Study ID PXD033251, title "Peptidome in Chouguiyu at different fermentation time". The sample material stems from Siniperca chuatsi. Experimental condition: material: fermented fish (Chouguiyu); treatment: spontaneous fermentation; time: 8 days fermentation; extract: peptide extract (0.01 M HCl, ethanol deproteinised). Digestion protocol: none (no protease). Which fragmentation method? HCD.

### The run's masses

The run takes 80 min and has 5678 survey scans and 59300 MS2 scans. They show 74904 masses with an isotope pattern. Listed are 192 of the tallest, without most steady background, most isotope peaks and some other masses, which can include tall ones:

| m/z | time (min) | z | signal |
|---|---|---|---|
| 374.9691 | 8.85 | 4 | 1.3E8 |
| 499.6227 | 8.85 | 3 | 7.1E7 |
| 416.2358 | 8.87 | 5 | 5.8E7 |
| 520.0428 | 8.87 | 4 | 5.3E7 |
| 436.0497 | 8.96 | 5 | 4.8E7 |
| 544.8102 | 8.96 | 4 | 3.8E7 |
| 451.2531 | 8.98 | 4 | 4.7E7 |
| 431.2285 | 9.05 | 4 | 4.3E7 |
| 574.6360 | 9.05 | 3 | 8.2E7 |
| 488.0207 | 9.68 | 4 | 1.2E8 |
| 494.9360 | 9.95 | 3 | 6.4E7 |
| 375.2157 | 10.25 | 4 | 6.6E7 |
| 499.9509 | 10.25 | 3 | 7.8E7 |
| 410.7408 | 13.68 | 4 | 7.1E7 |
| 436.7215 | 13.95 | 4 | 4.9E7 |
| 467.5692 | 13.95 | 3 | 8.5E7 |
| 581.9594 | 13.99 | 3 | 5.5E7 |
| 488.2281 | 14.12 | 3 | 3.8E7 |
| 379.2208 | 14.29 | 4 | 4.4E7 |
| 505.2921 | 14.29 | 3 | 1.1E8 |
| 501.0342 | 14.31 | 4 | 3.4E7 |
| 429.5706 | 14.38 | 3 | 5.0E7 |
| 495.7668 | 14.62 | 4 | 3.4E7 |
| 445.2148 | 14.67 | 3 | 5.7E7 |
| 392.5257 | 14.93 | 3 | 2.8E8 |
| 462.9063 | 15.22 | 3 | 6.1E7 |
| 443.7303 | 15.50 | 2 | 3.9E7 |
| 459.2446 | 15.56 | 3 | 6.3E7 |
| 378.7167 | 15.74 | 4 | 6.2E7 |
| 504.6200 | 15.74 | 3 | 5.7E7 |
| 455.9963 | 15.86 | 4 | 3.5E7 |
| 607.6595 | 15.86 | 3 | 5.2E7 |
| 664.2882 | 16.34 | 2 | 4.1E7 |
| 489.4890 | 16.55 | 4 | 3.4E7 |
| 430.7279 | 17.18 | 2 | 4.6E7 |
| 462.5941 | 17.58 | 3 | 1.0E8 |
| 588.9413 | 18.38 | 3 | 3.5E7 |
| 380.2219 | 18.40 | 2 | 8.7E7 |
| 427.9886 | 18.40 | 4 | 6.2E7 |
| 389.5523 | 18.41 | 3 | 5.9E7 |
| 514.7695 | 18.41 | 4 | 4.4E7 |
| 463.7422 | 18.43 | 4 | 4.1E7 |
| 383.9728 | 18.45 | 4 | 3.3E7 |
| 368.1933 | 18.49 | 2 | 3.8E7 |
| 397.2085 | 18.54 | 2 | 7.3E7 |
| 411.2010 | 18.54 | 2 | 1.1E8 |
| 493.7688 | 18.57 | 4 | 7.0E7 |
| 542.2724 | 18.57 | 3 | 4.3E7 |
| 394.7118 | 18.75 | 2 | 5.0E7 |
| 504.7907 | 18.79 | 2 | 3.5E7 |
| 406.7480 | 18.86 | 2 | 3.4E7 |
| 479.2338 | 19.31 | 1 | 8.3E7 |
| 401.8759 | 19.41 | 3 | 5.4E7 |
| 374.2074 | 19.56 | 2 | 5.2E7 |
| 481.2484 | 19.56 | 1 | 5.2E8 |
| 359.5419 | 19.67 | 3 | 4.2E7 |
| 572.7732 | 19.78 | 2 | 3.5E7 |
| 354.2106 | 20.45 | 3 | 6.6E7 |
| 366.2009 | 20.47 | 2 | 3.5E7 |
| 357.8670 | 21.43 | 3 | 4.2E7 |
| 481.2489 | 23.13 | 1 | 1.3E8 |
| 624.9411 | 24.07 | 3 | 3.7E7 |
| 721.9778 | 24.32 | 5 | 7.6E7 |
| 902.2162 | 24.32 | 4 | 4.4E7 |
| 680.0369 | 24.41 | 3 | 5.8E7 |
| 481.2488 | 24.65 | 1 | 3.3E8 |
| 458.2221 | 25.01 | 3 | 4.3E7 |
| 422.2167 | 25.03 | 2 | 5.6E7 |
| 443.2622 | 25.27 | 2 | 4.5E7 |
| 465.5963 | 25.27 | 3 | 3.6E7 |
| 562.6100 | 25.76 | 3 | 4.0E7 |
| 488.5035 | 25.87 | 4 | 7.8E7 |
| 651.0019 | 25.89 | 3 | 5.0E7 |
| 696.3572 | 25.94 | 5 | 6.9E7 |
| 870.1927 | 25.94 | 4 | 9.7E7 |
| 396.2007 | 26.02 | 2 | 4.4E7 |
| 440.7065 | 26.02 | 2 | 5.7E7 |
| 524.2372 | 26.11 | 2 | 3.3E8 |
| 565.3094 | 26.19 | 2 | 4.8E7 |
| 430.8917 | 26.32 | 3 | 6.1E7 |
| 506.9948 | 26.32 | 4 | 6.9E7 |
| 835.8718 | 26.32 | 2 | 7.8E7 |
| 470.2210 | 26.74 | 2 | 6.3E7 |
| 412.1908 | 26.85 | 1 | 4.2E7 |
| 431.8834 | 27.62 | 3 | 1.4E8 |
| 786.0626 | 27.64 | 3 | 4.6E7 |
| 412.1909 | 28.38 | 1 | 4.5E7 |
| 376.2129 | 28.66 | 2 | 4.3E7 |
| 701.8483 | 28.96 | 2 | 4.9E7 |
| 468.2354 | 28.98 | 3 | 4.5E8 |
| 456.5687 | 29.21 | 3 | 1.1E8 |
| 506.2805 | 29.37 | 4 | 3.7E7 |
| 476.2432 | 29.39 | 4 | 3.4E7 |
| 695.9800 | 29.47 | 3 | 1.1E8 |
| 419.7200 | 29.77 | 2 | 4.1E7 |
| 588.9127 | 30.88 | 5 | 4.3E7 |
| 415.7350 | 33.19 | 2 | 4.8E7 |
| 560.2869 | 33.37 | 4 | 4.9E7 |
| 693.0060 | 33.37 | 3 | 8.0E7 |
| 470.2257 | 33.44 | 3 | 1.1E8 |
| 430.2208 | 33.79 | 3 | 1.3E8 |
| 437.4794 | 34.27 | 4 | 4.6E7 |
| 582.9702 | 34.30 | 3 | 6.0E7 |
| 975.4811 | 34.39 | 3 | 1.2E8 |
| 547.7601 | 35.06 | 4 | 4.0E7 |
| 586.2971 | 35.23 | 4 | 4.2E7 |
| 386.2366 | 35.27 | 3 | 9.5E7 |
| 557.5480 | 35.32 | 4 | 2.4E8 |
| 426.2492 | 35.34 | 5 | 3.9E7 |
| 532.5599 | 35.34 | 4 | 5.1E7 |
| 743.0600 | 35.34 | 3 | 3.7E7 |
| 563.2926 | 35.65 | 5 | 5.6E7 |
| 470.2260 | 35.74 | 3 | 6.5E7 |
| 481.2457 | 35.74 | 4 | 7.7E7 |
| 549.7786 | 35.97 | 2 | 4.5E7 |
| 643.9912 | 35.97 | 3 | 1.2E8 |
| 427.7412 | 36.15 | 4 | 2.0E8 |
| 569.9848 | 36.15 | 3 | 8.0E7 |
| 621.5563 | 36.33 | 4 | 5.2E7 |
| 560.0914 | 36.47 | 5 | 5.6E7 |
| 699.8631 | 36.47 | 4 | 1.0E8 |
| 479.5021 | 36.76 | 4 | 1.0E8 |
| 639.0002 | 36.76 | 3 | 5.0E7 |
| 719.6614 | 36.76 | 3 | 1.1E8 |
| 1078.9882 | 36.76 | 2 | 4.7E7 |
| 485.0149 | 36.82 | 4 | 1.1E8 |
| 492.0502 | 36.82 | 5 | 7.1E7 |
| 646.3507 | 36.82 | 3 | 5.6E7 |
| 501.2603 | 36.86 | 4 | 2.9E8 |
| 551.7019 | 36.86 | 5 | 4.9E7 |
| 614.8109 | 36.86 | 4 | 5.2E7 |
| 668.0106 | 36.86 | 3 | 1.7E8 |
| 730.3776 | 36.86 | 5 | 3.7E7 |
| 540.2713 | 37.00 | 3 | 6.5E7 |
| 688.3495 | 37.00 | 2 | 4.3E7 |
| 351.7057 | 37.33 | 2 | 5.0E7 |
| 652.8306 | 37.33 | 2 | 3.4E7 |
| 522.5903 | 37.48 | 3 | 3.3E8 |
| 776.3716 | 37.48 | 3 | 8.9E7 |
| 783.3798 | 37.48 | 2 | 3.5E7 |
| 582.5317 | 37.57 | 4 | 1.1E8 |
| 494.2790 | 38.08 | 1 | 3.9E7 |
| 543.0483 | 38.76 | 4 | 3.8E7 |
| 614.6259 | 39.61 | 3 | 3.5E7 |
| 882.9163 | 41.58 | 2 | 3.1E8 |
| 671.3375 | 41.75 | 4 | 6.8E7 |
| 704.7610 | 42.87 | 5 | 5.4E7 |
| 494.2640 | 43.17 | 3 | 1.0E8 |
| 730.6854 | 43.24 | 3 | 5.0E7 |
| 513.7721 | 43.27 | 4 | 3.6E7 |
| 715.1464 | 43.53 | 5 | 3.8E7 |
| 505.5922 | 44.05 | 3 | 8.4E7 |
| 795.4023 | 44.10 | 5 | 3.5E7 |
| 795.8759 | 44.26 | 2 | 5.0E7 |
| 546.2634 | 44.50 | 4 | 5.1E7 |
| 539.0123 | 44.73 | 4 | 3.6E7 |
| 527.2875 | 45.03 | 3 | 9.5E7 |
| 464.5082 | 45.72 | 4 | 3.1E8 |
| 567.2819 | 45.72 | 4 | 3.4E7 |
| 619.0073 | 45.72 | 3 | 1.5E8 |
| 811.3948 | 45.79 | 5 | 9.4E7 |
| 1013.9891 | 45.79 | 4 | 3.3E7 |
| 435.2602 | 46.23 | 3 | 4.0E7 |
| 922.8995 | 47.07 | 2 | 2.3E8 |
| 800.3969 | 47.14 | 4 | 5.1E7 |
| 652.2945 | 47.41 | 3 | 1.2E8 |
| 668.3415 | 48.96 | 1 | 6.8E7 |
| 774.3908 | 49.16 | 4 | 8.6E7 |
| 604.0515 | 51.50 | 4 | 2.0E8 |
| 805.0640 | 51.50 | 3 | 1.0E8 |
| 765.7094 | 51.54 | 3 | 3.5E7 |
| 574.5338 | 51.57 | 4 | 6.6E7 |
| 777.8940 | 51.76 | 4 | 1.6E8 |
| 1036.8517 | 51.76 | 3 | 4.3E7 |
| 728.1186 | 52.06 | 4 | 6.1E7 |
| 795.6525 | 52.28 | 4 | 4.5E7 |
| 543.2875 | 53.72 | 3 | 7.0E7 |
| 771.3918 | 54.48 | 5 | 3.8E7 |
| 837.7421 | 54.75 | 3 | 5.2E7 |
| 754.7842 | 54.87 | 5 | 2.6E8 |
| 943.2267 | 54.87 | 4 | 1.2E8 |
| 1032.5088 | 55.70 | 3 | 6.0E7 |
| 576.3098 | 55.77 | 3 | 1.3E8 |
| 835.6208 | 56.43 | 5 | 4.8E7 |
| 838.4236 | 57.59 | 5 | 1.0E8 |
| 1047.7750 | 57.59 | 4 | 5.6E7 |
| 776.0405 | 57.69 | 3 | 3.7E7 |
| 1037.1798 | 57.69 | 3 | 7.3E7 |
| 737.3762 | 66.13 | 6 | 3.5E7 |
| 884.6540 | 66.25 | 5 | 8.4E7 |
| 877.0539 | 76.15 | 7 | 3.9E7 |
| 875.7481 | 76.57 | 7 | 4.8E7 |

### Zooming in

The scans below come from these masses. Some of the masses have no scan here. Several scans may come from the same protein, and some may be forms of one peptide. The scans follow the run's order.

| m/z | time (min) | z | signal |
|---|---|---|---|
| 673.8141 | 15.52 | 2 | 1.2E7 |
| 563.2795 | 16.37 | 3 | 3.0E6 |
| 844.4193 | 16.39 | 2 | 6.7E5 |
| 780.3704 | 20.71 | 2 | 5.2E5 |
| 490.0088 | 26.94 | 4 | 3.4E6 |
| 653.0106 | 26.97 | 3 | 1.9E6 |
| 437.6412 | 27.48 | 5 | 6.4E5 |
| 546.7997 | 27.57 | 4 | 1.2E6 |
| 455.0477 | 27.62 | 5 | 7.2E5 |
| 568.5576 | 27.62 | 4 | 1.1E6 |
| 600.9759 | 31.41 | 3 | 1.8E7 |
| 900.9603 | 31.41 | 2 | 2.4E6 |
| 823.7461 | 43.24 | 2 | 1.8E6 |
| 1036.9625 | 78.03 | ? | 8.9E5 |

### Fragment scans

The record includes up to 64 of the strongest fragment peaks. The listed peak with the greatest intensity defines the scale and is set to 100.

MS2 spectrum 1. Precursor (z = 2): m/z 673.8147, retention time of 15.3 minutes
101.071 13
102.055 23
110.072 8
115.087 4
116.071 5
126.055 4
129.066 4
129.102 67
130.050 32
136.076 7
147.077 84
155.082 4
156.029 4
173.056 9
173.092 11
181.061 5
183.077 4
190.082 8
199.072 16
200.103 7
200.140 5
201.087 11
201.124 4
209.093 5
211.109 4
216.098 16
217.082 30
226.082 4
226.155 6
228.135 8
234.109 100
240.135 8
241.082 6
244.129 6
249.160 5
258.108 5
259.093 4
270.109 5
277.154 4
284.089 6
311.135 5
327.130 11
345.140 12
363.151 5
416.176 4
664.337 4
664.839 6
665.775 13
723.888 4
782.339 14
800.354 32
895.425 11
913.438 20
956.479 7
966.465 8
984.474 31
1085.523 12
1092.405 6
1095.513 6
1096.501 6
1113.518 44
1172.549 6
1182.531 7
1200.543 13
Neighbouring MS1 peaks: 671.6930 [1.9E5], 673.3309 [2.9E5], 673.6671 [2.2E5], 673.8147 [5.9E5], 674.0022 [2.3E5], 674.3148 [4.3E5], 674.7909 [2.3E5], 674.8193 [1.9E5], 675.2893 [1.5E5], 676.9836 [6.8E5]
Peak labels: 147.077: y1, 234.109: y2, 363.151: y3, 201.087: b2, 800.354: b7, 913.438: b8, 984.474: b9, 1113.518: b10, 1200.543: b11, 129.066: y1-H2O, 130.050: y1-NH3, 216.098: y2-H2O, 217.082: y2-NH3, 345.140: y3-H2O, 416.176: y4-H2O, 183.077: b2-H2O, 311.135: b3-H2O, 782.339: b7-H2O, 895.425: b8-H2O, 966.465: b9-H2O, 1095.513: b10-H2O, 1096.501: b10-NH3, 1182.531: b11-H2O, 102.055: a1, 173.092: a2, 956.479: a9, 1085.523: a10, 1172.549: a11, 200.103: AQ internal, 258.108: QE internal, 101.071: Imm-Q
Ranking: {"EAQERADIAESQ": "99%"}
Protein: Fast skeletal muscle myosin heavy chain isoform 3 (G0YU50, Siniperca chuatsi)

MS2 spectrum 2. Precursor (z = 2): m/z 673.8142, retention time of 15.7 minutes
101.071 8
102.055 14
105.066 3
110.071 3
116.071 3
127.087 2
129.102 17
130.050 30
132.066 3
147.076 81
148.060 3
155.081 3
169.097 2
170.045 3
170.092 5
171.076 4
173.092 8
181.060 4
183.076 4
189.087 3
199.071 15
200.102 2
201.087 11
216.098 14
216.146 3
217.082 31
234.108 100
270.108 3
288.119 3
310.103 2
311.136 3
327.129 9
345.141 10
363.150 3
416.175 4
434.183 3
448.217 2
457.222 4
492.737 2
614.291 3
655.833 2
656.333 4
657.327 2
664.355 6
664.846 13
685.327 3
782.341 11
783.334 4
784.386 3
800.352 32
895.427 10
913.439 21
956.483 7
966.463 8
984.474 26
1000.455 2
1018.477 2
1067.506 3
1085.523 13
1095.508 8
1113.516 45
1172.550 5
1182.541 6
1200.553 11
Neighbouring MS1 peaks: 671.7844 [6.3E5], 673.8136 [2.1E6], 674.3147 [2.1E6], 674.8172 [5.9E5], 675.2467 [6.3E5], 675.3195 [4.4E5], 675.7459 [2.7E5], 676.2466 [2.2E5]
Same precursor as scan 1 and at about the same time. Shared peaks include that scan's b7, b8, b9, b10, b11, y1, y2 and y3.
Peak labels: 147.076: y1, 234.108: y2, 363.150: y3, 434.183: y4, 1018.477: y9, 201.087: b2, 614.291: b5, 685.327: b6, 800.352: b7, 913.439: b8, 457.222: b8²⁺, 984.474: b9, 492.737: b9²⁺, 1113.516: b10, 1200.553: b11, 130.050: y1-NH3, 216.098: y2-H2O, 217.082: y2-NH3, 345.141: y3-H2O, 416.175: y4-H2O, 183.076: b2-H2O, 311.136: b3-H2O, 782.341: b7-H2O, 783.334: b7-NH3, 895.427: b8-H2O, 448.217: b8-H2O²⁺, 966.463: b9-H2O, 1095.508: b10-H2O, 1182.541: b11-H2O, 102.055: a1, 173.092: a2, 657.327: a6, 956.483: a9, 1085.523: a10, 1172.550: a11, 200.102: AQ internal, 270.108: AES-H2O internal, 288.119: AES internal, 101.071: Imm-Q
Ranking: {"EAQERADIAESQ": "99%"}
Protein: Fast skeletal muscle myosin heavy chain isoform 3 (G0YU50, Siniperca chuatsi)

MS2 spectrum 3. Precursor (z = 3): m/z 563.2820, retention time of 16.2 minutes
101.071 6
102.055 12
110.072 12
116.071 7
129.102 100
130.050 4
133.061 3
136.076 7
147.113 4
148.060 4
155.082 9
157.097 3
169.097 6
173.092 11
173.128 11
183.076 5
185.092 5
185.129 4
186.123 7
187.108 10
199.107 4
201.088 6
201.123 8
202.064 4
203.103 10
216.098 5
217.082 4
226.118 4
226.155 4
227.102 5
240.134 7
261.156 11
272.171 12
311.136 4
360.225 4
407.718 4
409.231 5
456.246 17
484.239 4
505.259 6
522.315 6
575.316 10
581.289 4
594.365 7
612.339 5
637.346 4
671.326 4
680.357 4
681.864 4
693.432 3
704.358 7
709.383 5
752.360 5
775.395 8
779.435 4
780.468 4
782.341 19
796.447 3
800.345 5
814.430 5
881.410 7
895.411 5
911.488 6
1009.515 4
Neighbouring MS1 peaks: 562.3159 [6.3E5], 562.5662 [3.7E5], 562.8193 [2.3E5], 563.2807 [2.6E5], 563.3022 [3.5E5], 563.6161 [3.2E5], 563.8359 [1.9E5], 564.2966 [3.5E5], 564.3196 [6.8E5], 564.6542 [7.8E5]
Against scan 1, this peptide measures about 341.21 Da heavier. Recurring here: that scan's b2. Shifted by that mass: that scan's y2 to 575.316 (y5 here), y3 to 704.358 (y6 here).
Peak labels: 147.113: y1, 261.156: y2, 360.225: y3, 575.316: y5, 704.358: y6, 775.395: y7, 201.088: b2, 129.102: y1-H2O, 183.076: b2-H2O, 311.136: b3-H2O, 782.341: b7-H2O, 102.055: a1, 173.092: a2, 101.071: Imm-Q
Ranking: {"EAQERADIAESQVNK": "99%"}
Protein: Fast skeletal muscle myosin heavy chain isoform 3 (G0YU50, Siniperca chuatsi)

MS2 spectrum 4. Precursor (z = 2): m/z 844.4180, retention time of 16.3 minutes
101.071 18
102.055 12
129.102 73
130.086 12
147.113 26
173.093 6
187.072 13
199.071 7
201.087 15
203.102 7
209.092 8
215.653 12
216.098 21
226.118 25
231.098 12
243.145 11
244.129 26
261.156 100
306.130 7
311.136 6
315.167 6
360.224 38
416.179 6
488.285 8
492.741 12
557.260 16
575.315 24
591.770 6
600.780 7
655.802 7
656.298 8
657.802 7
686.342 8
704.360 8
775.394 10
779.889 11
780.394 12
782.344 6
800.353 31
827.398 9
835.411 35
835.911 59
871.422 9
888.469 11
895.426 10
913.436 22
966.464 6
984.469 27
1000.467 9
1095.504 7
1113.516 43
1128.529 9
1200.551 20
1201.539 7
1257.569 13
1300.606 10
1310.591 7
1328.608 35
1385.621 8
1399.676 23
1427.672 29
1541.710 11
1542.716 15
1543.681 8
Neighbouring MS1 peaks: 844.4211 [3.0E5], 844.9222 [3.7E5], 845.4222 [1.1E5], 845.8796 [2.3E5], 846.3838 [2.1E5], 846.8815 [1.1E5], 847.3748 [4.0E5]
Same neutral mass as scan 3, at another charge and at about the same time. The peaks in common include scan 3's b2, y1, y2, y3, y5, y6 and y7.
Peak labels: 147.113: y1, 261.156: y2, 360.224: y3, 488.285: y4, 575.315: y5, 704.360: y6, 775.394: y7, 888.469: y8, 779.889: y14²⁺, 201.087: b2, 800.353: b7, 913.436: b8, 984.469: b9, 492.741: b9²⁺, 1113.516: b10, 557.260: b10²⁺, 1200.551: b11, 600.780: b11²⁺, 1328.608: b12, 1427.672: b13, 1541.710: b14, 129.102: y1-H2O, 130.086: y1-NH3, 243.145: y2-H2O, 244.129: y2-NH3, 686.342: y6-H2O, 311.136: b3-H2O, 782.344: b7-H2O, 895.426: b8-H2O, 966.464: b9-H2O, 1095.504: b10-H2O, 591.770: b11-H2O²⁺, 1310.591: b12-H2O, 655.802: b12-H2O²⁺, 656.298: b12-NH3²⁺, 102.055: a1, 173.093: a2, 1300.606: a12, 1399.676: a13, 835.411: precursor-H2O²⁺, 835.911: precursor-NH3²⁺, 187.072: AD internal, 216.098: SQ internal, 315.167: SQV internal, 416.179: AESQ internal, 101.071: Imm-Q, 780.394: y14²⁺ M+1, 1542.716: b14 M+1
Ranking: {"EAQERADIAESQVNK": "99%"}
Protein: Fast skeletal muscle myosin heavy chain isoform 3 (G0YU50, Siniperca chuatsi)

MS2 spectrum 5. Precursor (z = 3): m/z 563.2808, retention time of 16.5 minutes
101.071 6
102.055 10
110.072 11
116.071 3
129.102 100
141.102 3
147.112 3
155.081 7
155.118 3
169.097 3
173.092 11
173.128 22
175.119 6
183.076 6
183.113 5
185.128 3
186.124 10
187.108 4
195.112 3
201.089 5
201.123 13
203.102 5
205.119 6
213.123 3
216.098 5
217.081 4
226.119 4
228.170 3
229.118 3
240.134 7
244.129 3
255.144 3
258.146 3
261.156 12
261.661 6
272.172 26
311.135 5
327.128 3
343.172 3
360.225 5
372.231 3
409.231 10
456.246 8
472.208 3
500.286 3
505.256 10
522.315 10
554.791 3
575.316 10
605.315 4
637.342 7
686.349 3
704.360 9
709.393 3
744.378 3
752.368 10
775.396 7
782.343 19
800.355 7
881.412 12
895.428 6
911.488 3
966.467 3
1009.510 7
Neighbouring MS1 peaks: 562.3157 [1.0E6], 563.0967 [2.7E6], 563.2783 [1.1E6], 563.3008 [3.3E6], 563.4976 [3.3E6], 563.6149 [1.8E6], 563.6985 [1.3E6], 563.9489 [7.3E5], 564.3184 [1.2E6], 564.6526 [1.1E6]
Same neutral mass as scan 4, in a different charge state and at about the same time. Shared peaks include that scan's b2, b7, y1, y2, y3, y5, y6 and y7.
Peak labels: 147.112: y1, 261.156: y2, 360.225: y3, 575.316: y5, 704.360: y6, 775.396: y7, 744.378: y13²⁺, 201.089: b2, 800.355: b7, 129.102: y1-H2O, 244.129: y2-NH3, 686.349: y6-H2O, 183.076: b2-H2O, 311.135: b3-H2O, 782.343: b7-H2O, 895.428: b8-H2O, 966.467: b9-H2O, 102.055: a1, 173.092: a2, 343.172: RAD internal, 101.071: Imm-Q
Ranking: {"EAQERADIAESQVNK": "99%"}
Protein: Fast skeletal muscle myosin heavy chain isoform 3 (G0YU50, Siniperca chuatsi)

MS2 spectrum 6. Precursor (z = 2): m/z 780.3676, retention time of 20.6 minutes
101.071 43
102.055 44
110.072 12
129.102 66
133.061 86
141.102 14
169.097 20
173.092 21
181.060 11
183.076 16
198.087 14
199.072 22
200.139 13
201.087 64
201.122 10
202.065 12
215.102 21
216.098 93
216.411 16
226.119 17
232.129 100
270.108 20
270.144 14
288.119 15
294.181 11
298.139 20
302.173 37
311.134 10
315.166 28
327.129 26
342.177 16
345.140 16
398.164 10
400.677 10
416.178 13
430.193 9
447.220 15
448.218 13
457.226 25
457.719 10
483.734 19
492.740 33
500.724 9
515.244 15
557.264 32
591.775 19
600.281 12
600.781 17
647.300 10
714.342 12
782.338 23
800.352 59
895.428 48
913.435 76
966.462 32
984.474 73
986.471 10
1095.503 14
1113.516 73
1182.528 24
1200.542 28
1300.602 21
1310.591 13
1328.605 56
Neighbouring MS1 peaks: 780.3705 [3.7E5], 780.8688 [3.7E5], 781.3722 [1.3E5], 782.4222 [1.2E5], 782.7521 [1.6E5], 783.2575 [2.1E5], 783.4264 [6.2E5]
Against scan 5, the neutral mass is about 128.10 Da lighter. Recurring here: scan 5's b2 and b7. Moved by the same mass: scan 5's y2 to 133.061 (y1 here), y3 to 232.129 (y2 here), y5 to 447.220 (y4 here), y7 to 647.300 (y6 here).
Peak labels: 133.061: y1, 232.129: y2, 447.220: y4, 647.300: y6, 201.087: b2, 800.352: b7, 400.677: b7²⁺, 913.435: b8, 457.226: b8²⁺, 984.474: b9, 492.740: b9²⁺, 1113.516: b10, 557.264: b10²⁺, 1200.542: b11, 600.781: b11²⁺, 1328.605: b12, 714.342: b13²⁺, 215.102: y2-NH3, 342.177: y3-H2O, 430.193: y4-NH3, 183.076: b2-H2O, 311.134: b3-H2O, 782.338: b7-H2O, 895.428: b8-H2O, 448.218: b8-H2O²⁺, 966.462: b9-H2O, 483.734: b9-H2O²⁺, 1095.503: b10-H2O, 1182.528: b11-H2O, 591.775: b11-H2O²⁺, 1310.591: b12-H2O, 102.055: a1, 173.092: a2, 198.087: SQ-H2O internal, 216.098: SQ internal, 270.108: AES-H2O internal, 288.119: AES internal, 315.166: SQV internal, 327.129: ESQ-H2O internal, 345.140: ESQ internal, 416.178: AESQ internal, 101.071: Imm-Q
Ranking: {"EAQERADIAESQVN": "99%"}
Protein: Fast skeletal muscle myosin heavy chain isoform 3 (G0YU50, Siniperca chuatsi)

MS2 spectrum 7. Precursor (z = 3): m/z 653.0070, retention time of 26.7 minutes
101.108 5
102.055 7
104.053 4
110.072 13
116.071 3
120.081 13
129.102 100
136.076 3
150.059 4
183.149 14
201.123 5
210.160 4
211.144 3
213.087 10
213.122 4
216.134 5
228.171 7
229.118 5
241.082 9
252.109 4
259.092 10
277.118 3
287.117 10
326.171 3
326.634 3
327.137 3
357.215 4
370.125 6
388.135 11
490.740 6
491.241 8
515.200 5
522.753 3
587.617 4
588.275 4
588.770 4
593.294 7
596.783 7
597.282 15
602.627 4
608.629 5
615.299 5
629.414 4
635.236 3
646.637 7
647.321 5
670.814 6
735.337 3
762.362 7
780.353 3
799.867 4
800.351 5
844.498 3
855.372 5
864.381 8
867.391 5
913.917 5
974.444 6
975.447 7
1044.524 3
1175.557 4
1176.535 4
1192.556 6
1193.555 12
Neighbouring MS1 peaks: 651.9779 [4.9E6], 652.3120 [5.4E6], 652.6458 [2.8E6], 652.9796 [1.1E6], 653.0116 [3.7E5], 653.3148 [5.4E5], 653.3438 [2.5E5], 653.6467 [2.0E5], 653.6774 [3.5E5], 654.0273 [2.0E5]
Against scan 4, this peptide measures about 269.18 Da heavier. The peaks in common include scan 4's b7. Shifted by that mass: scan 4's y3 to 629.414 (y5 here), y5 to 844.498 (y7 here).
Peak labels: 629.414: y5, 844.498: y7, 800.351: b7, 762.362: b14-H2O²⁺, 102.055: a1, 647.321: precursor-NH3³⁺, 101.108: Imm-K
Ranking: {"EAQERADIAESQVNKLR": "60%", "another sequence or form": "40%"}
Protein: Fast skeletal muscle myosin heavy chain isoform 3 (G0YU50, Siniperca chuatsi), if the peptide is right
Looks chimeric with: KVEEEFPDLSKHNNHM/3 at m/z 651.98, with 150.059: y1, 228.171: b2, 287.117: y2, 357.215: b3, 515.200: y4, 615.299: b5, 780.353: y6, 867.391: y7, 974.444: b8, 1192.556: y10

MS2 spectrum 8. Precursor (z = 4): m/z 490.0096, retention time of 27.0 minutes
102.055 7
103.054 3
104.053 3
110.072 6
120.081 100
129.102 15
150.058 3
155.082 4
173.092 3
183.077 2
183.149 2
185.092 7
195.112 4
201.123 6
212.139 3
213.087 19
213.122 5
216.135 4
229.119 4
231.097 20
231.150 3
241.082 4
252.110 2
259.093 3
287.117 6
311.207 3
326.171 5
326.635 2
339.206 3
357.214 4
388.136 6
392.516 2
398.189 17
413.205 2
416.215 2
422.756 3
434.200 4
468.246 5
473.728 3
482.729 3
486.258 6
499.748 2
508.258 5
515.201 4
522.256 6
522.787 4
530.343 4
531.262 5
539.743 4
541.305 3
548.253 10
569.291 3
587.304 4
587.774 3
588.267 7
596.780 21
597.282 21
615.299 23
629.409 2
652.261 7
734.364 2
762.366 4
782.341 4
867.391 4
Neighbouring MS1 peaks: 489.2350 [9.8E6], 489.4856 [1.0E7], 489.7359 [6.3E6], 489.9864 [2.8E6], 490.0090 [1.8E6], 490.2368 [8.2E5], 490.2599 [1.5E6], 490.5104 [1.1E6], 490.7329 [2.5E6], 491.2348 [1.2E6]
Peak labels: 530.343: y4, 629.409: y5, 422.756: y7²⁺, 522.787: y9²⁺, 183.077: b2-H2O, 782.341: b7-H2O, 548.253: b10-H2O²⁺, 762.366: b14-H2O²⁺, 102.055: a1, 173.092: a2
Ranking: {"EAQERADIAESQVNKLR": "90%"}
Protein: Fast skeletal muscle myosin heavy chain isoform 3 (G0YU50, Siniperca chuatsi)
Looks chimeric with: KVEEEFPDLSKHNNHM/4 at m/z 489.23, with 150.058: y1, 287.117: y2, 357.214: b3, 486.258: b4, 515.201: y4, 615.299: b5, 652.261: y5, 867.391: y7

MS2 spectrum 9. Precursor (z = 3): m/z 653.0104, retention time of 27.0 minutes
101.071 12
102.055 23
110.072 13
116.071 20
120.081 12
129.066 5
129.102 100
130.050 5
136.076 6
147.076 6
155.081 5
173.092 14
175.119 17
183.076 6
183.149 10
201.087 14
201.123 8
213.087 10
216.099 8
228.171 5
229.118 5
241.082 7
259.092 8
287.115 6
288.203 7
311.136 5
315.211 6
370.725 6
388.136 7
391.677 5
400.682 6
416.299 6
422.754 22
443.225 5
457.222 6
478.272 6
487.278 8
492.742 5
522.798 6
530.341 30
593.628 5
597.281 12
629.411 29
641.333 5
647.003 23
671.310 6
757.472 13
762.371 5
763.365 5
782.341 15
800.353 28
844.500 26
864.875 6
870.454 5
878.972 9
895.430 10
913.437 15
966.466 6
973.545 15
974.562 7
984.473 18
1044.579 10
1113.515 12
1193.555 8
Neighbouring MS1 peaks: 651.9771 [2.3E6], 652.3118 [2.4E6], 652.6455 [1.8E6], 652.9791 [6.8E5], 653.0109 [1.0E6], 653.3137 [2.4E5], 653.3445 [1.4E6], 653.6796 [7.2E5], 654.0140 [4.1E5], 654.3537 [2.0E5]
Same neutral mass as scan 8, in a different charge state and at about the same time. Shared peaks include that scan's y4, y5, y7²⁺ and y9²⁺.
Peak labels: 175.119: y1, 288.203: y2, 416.299: y3, 530.341: y4, 629.411: y5, 315.211: y5²⁺, 757.472: y6, 844.500: y7, 422.754: y7²⁺, 973.545: y8, 487.278: y8²⁺, 1044.579: y9, 522.798: y9²⁺, 878.972: y15²⁺, 201.087: b2, 800.353: b7, 400.682: b7²⁺, 913.437: b8, 457.222: b8²⁺, 984.473: b9, 492.742: b9²⁺, 1113.515: b10, 370.725: y6-NH3²⁺, 478.272: y8-H2O²⁺, 870.454: y15-NH3²⁺, 183.076: b2-H2O, 311.136: b3-H2O, 782.341: b7-H2O, 391.677: b7-H2O²⁺, 895.430: b8-H2O, 966.466: b9-H2O, 102.055: a1, 173.092: a2, 647.003: precursor-H2O³⁺, 201.123: DI-CO internal, 216.099: SQ internal, 229.118: DI internal, 101.071: Imm-Q
Ranking: {"EAQERADIAESQVNKLR": "99%"}
Protein: Fast skeletal muscle myosin heavy chain isoform 3 (G0YU50, Siniperca chuatsi)

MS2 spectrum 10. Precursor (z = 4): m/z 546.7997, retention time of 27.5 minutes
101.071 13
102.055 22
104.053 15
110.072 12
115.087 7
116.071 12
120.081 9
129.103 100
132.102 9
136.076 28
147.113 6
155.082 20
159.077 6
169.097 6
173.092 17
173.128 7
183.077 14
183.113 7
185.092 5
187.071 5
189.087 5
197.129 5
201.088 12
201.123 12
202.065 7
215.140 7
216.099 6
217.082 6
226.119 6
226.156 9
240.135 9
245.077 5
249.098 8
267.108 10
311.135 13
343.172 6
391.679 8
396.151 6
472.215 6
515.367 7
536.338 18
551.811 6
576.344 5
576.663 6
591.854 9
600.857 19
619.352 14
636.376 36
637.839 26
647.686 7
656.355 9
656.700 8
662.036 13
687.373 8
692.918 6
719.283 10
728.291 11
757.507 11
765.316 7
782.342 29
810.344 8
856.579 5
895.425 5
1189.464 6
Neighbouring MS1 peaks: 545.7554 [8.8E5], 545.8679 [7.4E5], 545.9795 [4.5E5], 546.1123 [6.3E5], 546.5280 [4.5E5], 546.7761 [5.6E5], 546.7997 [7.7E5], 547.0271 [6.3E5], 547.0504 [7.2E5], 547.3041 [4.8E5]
Against scan 9, this peptide measures about 227.16 Da heavier. The peaks in common include that scan's b2. Moved by the same mass, divided by the ion's charge: that scan's y2 to 515.367 (y4 here), y4 to 757.507 (y6 here), y5 to 856.579 (y7 here), y7²⁺ to 536.338 (y9²⁺ here), y8²⁺ to 600.857 (y10²⁺ here).
Peak labels: 147.113: y1, 515.367: y4, 757.507: y6, 856.579: y7, 536.338: y9²⁺, 600.857: y10²⁺, 636.376: y11²⁺, 692.918: y12²⁺, 576.344: y15³⁺, 619.352: y16³⁺, 662.036: y17³⁺, 201.088: b2, 343.172: b6²⁺, 129.103: y1-H2O, 591.854: y10-H2O²⁺, 183.077: b2-H2O, 311.135: b3-H2O, 782.342: b7-H2O, 391.679: b7-H2O²⁺, 895.425: b8-H2O, 102.055: a1, 173.092: a2, 472.215: ERAD internal, 101.071: Imm-Q
Ranking: {"EAQERADIAESQVNKLRVK": "99%"}
Protein: Fast skeletal muscle myosin heavy chain isoform 3 (G0YU50, Siniperca chuatsi)

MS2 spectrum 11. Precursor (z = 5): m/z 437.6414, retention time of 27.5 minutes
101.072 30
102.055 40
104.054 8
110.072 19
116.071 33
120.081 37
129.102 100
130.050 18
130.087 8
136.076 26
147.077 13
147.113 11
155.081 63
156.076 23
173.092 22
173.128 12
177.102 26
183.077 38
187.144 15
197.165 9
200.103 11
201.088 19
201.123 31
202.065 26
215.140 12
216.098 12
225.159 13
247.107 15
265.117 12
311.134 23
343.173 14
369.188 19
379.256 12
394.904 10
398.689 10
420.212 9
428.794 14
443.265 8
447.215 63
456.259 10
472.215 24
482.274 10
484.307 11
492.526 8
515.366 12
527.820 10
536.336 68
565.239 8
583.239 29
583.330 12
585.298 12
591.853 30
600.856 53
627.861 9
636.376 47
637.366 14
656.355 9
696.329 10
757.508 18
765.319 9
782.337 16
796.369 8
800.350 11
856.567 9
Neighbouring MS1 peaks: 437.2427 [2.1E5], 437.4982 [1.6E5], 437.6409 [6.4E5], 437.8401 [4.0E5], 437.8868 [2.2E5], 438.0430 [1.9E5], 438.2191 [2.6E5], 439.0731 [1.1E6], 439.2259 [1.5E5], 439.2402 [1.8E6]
The same neutral mass as scan 10, in a different charge state and at about the same time. The peaks in common include scan 10's b6²⁺, y1, y4, y6, y7, y9²⁺, y10²⁺ and y11²⁺.
Peak labels: 147.113: y1, 515.366: y4, 757.508: y6, 379.256: y6²⁺, 856.567: y7, 428.794: y7²⁺, 536.336: y9²⁺, 600.856: y10²⁺, 636.376: y11²⁺, 201.088: b2, 343.173: b6²⁺, 800.350: b7, 129.102: y1-H2O, 130.087: y1-NH3, 484.307: y8-NH3²⁺, 527.820: y9-NH3²⁺, 591.853: y10-H2O²⁺, 627.861: y11-NH3²⁺, 183.077: b2-H2O, 311.134: b3-H2O, 782.337: b7-H2O, 102.055: a1, 173.092: a2, 456.259: RADI internal, 472.215: ERAD internal, 101.072: Imm-Q
Ranking: {"EAQERADIAESQVNKLRVK": "99%"}
Protein: Fast skeletal muscle myosin heavy chain isoform 3 (G0YU50, Siniperca chuatsi)

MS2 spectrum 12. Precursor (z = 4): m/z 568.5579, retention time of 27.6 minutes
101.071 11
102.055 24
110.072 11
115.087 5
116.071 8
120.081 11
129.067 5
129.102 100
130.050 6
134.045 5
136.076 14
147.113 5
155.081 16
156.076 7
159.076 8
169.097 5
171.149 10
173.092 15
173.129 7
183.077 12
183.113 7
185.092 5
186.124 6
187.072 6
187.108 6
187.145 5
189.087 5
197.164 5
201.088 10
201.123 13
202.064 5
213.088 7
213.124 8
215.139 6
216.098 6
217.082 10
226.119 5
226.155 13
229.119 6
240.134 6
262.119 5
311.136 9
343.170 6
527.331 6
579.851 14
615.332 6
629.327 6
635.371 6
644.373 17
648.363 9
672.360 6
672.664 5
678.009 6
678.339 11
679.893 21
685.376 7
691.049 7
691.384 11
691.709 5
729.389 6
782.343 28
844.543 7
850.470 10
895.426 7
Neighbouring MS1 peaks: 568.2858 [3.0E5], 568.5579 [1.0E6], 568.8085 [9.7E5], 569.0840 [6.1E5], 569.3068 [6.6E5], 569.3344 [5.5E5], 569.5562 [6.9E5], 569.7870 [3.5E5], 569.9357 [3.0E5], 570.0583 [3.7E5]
Relative to scan 11, the neutral mass is about 87.03 Da heavier. Shared peaks include scan 11's b2 and b6²⁺. Moved by the same mass, divided by the ion's charge: scan 11's y6 to 844.543 (y7 here), y9²⁺ to 579.851 (y10²⁺ here), y10²⁺ to 644.373 (y11²⁺ here), y11²⁺ to 679.893 (y12²⁺ here).
Peak labels: 844.543: y7, 579.851: y10²⁺, 644.373: y11²⁺, 679.893: y12²⁺, 648.363: y17³⁺, 691.049: y18³⁺, 201.088: b2, 343.170: b6²⁺, 527.331: y9-H2O²⁺, 635.371: y11-H2O²⁺, 183.077: b2-H2O, 311.136: b3-H2O, 782.343: b7-H2O, 895.426: b8-H2O, 102.055: a1, 173.092: a2, 101.071: Imm-Q, 691.384: y18³⁺ M+1
Ranking: {"EAQERADIAESQVNKLRVKS": "90%"}
Protein: Fast skeletal muscle myosin heavy chain isoform 3 (G0YU50, Siniperca chuatsi)

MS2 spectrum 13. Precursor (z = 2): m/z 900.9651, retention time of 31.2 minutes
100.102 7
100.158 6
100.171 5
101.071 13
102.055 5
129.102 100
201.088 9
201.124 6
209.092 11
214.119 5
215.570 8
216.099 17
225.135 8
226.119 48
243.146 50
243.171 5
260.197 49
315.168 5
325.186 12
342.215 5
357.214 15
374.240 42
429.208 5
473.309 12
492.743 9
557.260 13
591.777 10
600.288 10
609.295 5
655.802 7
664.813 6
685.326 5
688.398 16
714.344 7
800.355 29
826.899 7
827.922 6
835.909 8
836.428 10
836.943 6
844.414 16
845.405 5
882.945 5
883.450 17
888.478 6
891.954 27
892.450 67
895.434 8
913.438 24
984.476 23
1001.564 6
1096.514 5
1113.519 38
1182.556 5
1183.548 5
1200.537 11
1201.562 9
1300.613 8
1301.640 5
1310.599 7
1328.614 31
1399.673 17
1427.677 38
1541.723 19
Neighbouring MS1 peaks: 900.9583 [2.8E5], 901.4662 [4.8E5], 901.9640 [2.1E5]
Compared with scan 3, the neutral mass is about 113.09 Da heavier. Recurring here: scan 3's b2. Moved by the same mass: scan 3's y1 to 260.197 (y2 here), y2 to 374.240 (y3 here), y3 to 473.309 (y4 here), y5 to 688.398 (y6 here), y7 to 888.478 (y8 here).
Peak labels: 260.197: y2, 374.240: y3, 473.309: y4, 688.398: y6, 888.478: y8, 1001.564: y9, 201.088: b2, 685.326: b6, 800.355: b7, 913.438: b8, 984.476: b9, 492.743: b9²⁺, 1113.519: b10, 557.260: b10²⁺, 1200.537: b11, 1328.614: b12, 664.813: b12²⁺, 1427.677: b13, 714.344: b13²⁺, 1541.723: b14, 243.171: y2-NH3, 357.214: y3-NH3, 827.922: y15-NH3²⁺, 895.434: b8-H2O, 591.777: b11-H2O²⁺, 1310.599: b12-H2O, 655.802: b12-H2O²⁺, 826.899: b15-NH3²⁺, 102.055: a1, 1300.613: a12, 891.954: precursor-H2O²⁺, 892.450: precursor-NH3²⁺, 214.119: VN internal, 216.099: SQ internal, 243.146: NK internal, 315.168: SQV internal, 342.215: VNK internal, 429.208: SQVN internal, 101.071: Imm-Q
Ranking: {"EAQERADIAESQVNKL": "90%"}
Protein: Fast skeletal muscle myosin heavy chain isoform 3 (G0YU50, Siniperca chuatsi)

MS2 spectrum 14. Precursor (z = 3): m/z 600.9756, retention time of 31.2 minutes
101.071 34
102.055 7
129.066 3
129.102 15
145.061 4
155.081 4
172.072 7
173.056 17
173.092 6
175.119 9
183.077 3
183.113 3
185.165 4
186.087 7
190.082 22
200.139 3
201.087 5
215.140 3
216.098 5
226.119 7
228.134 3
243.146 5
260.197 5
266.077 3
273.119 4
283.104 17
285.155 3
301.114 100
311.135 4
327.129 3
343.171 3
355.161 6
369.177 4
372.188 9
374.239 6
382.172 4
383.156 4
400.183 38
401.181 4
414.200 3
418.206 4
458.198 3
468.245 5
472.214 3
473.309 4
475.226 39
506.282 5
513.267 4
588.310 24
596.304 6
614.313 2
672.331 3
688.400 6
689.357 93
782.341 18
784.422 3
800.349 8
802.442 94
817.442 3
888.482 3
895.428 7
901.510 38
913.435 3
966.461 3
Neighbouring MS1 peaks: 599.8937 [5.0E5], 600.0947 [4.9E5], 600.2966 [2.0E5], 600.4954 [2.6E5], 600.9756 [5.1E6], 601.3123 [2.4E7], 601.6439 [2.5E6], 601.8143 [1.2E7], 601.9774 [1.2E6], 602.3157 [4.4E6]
Same neutral mass as scan 13, in a different charge state and at about the same time. Shared peaks include scan 13's b2, b7, b8, y2, y3, y4, y6 and y8.
Peak labels: 260.197: y2, 374.239: y3, 473.309: y4, 688.400: y6, 817.442: y7, 888.482: y8, 201.087: b2, 343.171: b6²⁺, 800.349: b7, 913.435: b8, 183.077: b2-H2O, 311.135: b3-H2O, 782.341: b7-H2O, 895.428: b8-H2O, 966.461: b9-H2O, 102.055: a1, 173.092: a2, 101.071: Imm-Q
Ranking: {"EAQERADIAESQVNKL": "90%"}
Protein: Fast skeletal muscle myosin heavy chain isoform 3 (G0YU50, Siniperca chuatsi)

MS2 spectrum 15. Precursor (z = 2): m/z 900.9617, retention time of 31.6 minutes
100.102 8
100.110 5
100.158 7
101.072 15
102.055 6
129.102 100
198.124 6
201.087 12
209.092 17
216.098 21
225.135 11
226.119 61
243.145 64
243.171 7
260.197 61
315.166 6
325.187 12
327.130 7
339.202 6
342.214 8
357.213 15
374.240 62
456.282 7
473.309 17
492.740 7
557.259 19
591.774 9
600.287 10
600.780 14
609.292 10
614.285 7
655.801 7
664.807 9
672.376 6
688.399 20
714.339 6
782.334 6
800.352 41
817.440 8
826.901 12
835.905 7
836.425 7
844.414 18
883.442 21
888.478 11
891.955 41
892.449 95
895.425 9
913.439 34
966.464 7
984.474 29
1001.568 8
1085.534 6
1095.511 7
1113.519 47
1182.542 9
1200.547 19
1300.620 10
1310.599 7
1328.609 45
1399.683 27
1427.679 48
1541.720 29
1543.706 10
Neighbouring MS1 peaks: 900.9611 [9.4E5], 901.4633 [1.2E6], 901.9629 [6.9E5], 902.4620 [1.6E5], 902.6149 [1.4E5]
The same neutral mass as scan 14, at another charge and at about the same time. Recurring here: that scan's b7, b8, y2, y3, y4, y6, y7 and y8.
Peak labels: 260.197: y2, 374.240: y3, 473.309: y4, 688.399: y6, 817.440: y7, 888.478: y8, 1001.568: y9, 201.087: b2, 614.285: b5, 800.352: b7, 913.439: b8, 984.474: b9, 492.740: b9²⁺, 1113.519: b10, 557.259: b10²⁺, 1200.547: b11, 600.780: b11²⁺, 1328.609: b12, 664.807: b12²⁺, 1427.679: b13, 714.339: b13²⁺, 1541.720: b14, 243.171: y2-NH3, 357.213: y3-NH3, 456.282: y4-NH3, 782.334: b7-H2O, 895.425: b8-H2O, 966.464: b9-H2O, 1095.511: b10-H2O, 1182.542: b11-H2O, 591.774: b11-H2O²⁺, 1310.599: b12-H2O, 655.801: b12-H2O²⁺, 826.901: b15-NH3²⁺, 102.055: a1, 1300.620: a12, 1399.683: a13, 891.955: precursor-H2O²⁺, 892.449: precursor-NH3²⁺, 216.098: SQ internal, 243.145: NK internal, 315.166: SQV internal, 342.214: VNK internal, 101.072: Imm-Q
Ranking: {"EAQERADIAESQVNKL": "99%"}
Protein: Fast skeletal muscle myosin heavy chain isoform 3 (G0YU50, Siniperca chuatsi)

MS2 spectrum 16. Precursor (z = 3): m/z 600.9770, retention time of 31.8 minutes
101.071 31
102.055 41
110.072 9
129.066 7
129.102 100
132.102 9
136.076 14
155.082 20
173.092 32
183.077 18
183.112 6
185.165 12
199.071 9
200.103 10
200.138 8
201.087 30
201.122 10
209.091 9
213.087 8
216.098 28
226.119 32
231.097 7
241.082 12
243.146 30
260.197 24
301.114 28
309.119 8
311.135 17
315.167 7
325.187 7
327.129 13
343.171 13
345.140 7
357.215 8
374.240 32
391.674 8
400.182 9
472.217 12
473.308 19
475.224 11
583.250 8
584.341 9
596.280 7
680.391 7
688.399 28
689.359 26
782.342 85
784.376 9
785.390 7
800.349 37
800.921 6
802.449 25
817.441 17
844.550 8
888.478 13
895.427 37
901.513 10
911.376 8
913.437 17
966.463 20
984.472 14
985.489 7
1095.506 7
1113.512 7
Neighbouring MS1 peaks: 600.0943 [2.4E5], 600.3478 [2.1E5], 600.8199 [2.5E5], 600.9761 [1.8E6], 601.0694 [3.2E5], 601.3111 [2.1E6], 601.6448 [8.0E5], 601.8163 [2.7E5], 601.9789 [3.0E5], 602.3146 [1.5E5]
Same neutral mass as scan 15, at another charge and at about the same time. The peaks in common include scan 15's b9, b10, y2, y3, y4, y6, y7 and y8.
Peak labels: 132.102: y1, 260.197: y2, 374.240: y3, 473.308: y4, 688.399: y6, 817.441: y7, 888.478: y8, 800.921: y14²⁺, 201.087: b2, 800.349: b7, 913.437: b8, 984.472: b9, 1113.512: b10, 357.215: y3-NH3, 584.341: y5-NH3, 183.077: b2-H2O, 311.135: b3-H2O, 596.280: b5-H2O, 782.342: b7-H2O, 391.674: b7-H2O²⁺, 895.427: b8-H2O, 966.463: b9-H2O, 1095.506: b10-H2O, 102.055: a1, 173.092: a2, 200.103: AQ internal, 216.098: SQ internal, 243.146: NK internal, 315.167: SQV internal, 327.129: ESQ-H2O internal, 343.171: RAD internal, 345.140: ESQ internal, 472.217: ERAD internal, 101.071: Imm-Q
Ranking: {"EAQERADIAESQVNKL": "99%"}
Protein: Fast skeletal muscle myosin heavy chain isoform 3 (G0YU50, Siniperca chuatsi)

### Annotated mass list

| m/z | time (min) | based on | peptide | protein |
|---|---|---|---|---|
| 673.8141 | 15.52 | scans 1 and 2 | EAQERADIAESQ | Fast skeletal muscle myosin heavy chain isoform 3 (G0YU50) |
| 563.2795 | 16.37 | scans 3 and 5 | EAQERADIAESQVNK | Fast skeletal muscle myosin heavy chain isoform 3 (G0YU50) |
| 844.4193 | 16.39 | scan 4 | EAQERADIAESQVNK | Fast skeletal muscle myosin heavy chain isoform 3 (G0YU50) |
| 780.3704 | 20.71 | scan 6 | EAQERADIAESQVN | Fast skeletal muscle myosin heavy chain isoform 3 (G0YU50) |
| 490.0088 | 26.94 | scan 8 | EAQERADIAESQVNKLR | Fast skeletal muscle myosin heavy chain isoform 3 (G0YU50) |
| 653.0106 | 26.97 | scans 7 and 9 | EAQERADIAESQVNKLR | Fast skeletal muscle myosin heavy chain isoform 3 (G0YU50) |
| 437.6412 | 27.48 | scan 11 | EAQERADIAESQVNKLRVK | Fast skeletal muscle myosin heavy chain isoform 3 (G0YU50) |
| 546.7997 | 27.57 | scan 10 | EAQERADIAESQVNKLRVK | Fast skeletal muscle myosin heavy chain isoform 3 (G0YU50) |
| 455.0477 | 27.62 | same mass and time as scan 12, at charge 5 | EAQERADIAESQVNKLRVKS | Fast skeletal muscle myosin heavy chain isoform 3 (G0YU50) |
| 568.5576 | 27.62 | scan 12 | EAQERADIAESQVNKLRVKS | Fast skeletal muscle myosin heavy chain isoform 3 (G0YU50) |
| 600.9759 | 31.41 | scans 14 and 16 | EAQERADIAESQVNKL | Fast skeletal muscle myosin heavy chain isoform 3 (G0YU50) |
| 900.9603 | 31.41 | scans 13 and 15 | EAQERADIAESQVNKL | Fast skeletal muscle myosin heavy chain isoform 3 (G0YU50) |
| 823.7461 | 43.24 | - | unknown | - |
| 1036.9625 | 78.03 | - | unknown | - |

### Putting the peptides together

- Scans 1, 2, 3, 4, 5, 6, 8, 9, 10, 11, 12, 13, 14, 15 and 16: 7 peptides of Fast skeletal muscle myosin heavy chain isoform 3 (G0YU50, Siniperca chuatsi). These scans cover residues 1908-1927 of its 1937 residues. Scan 7 may belong here too.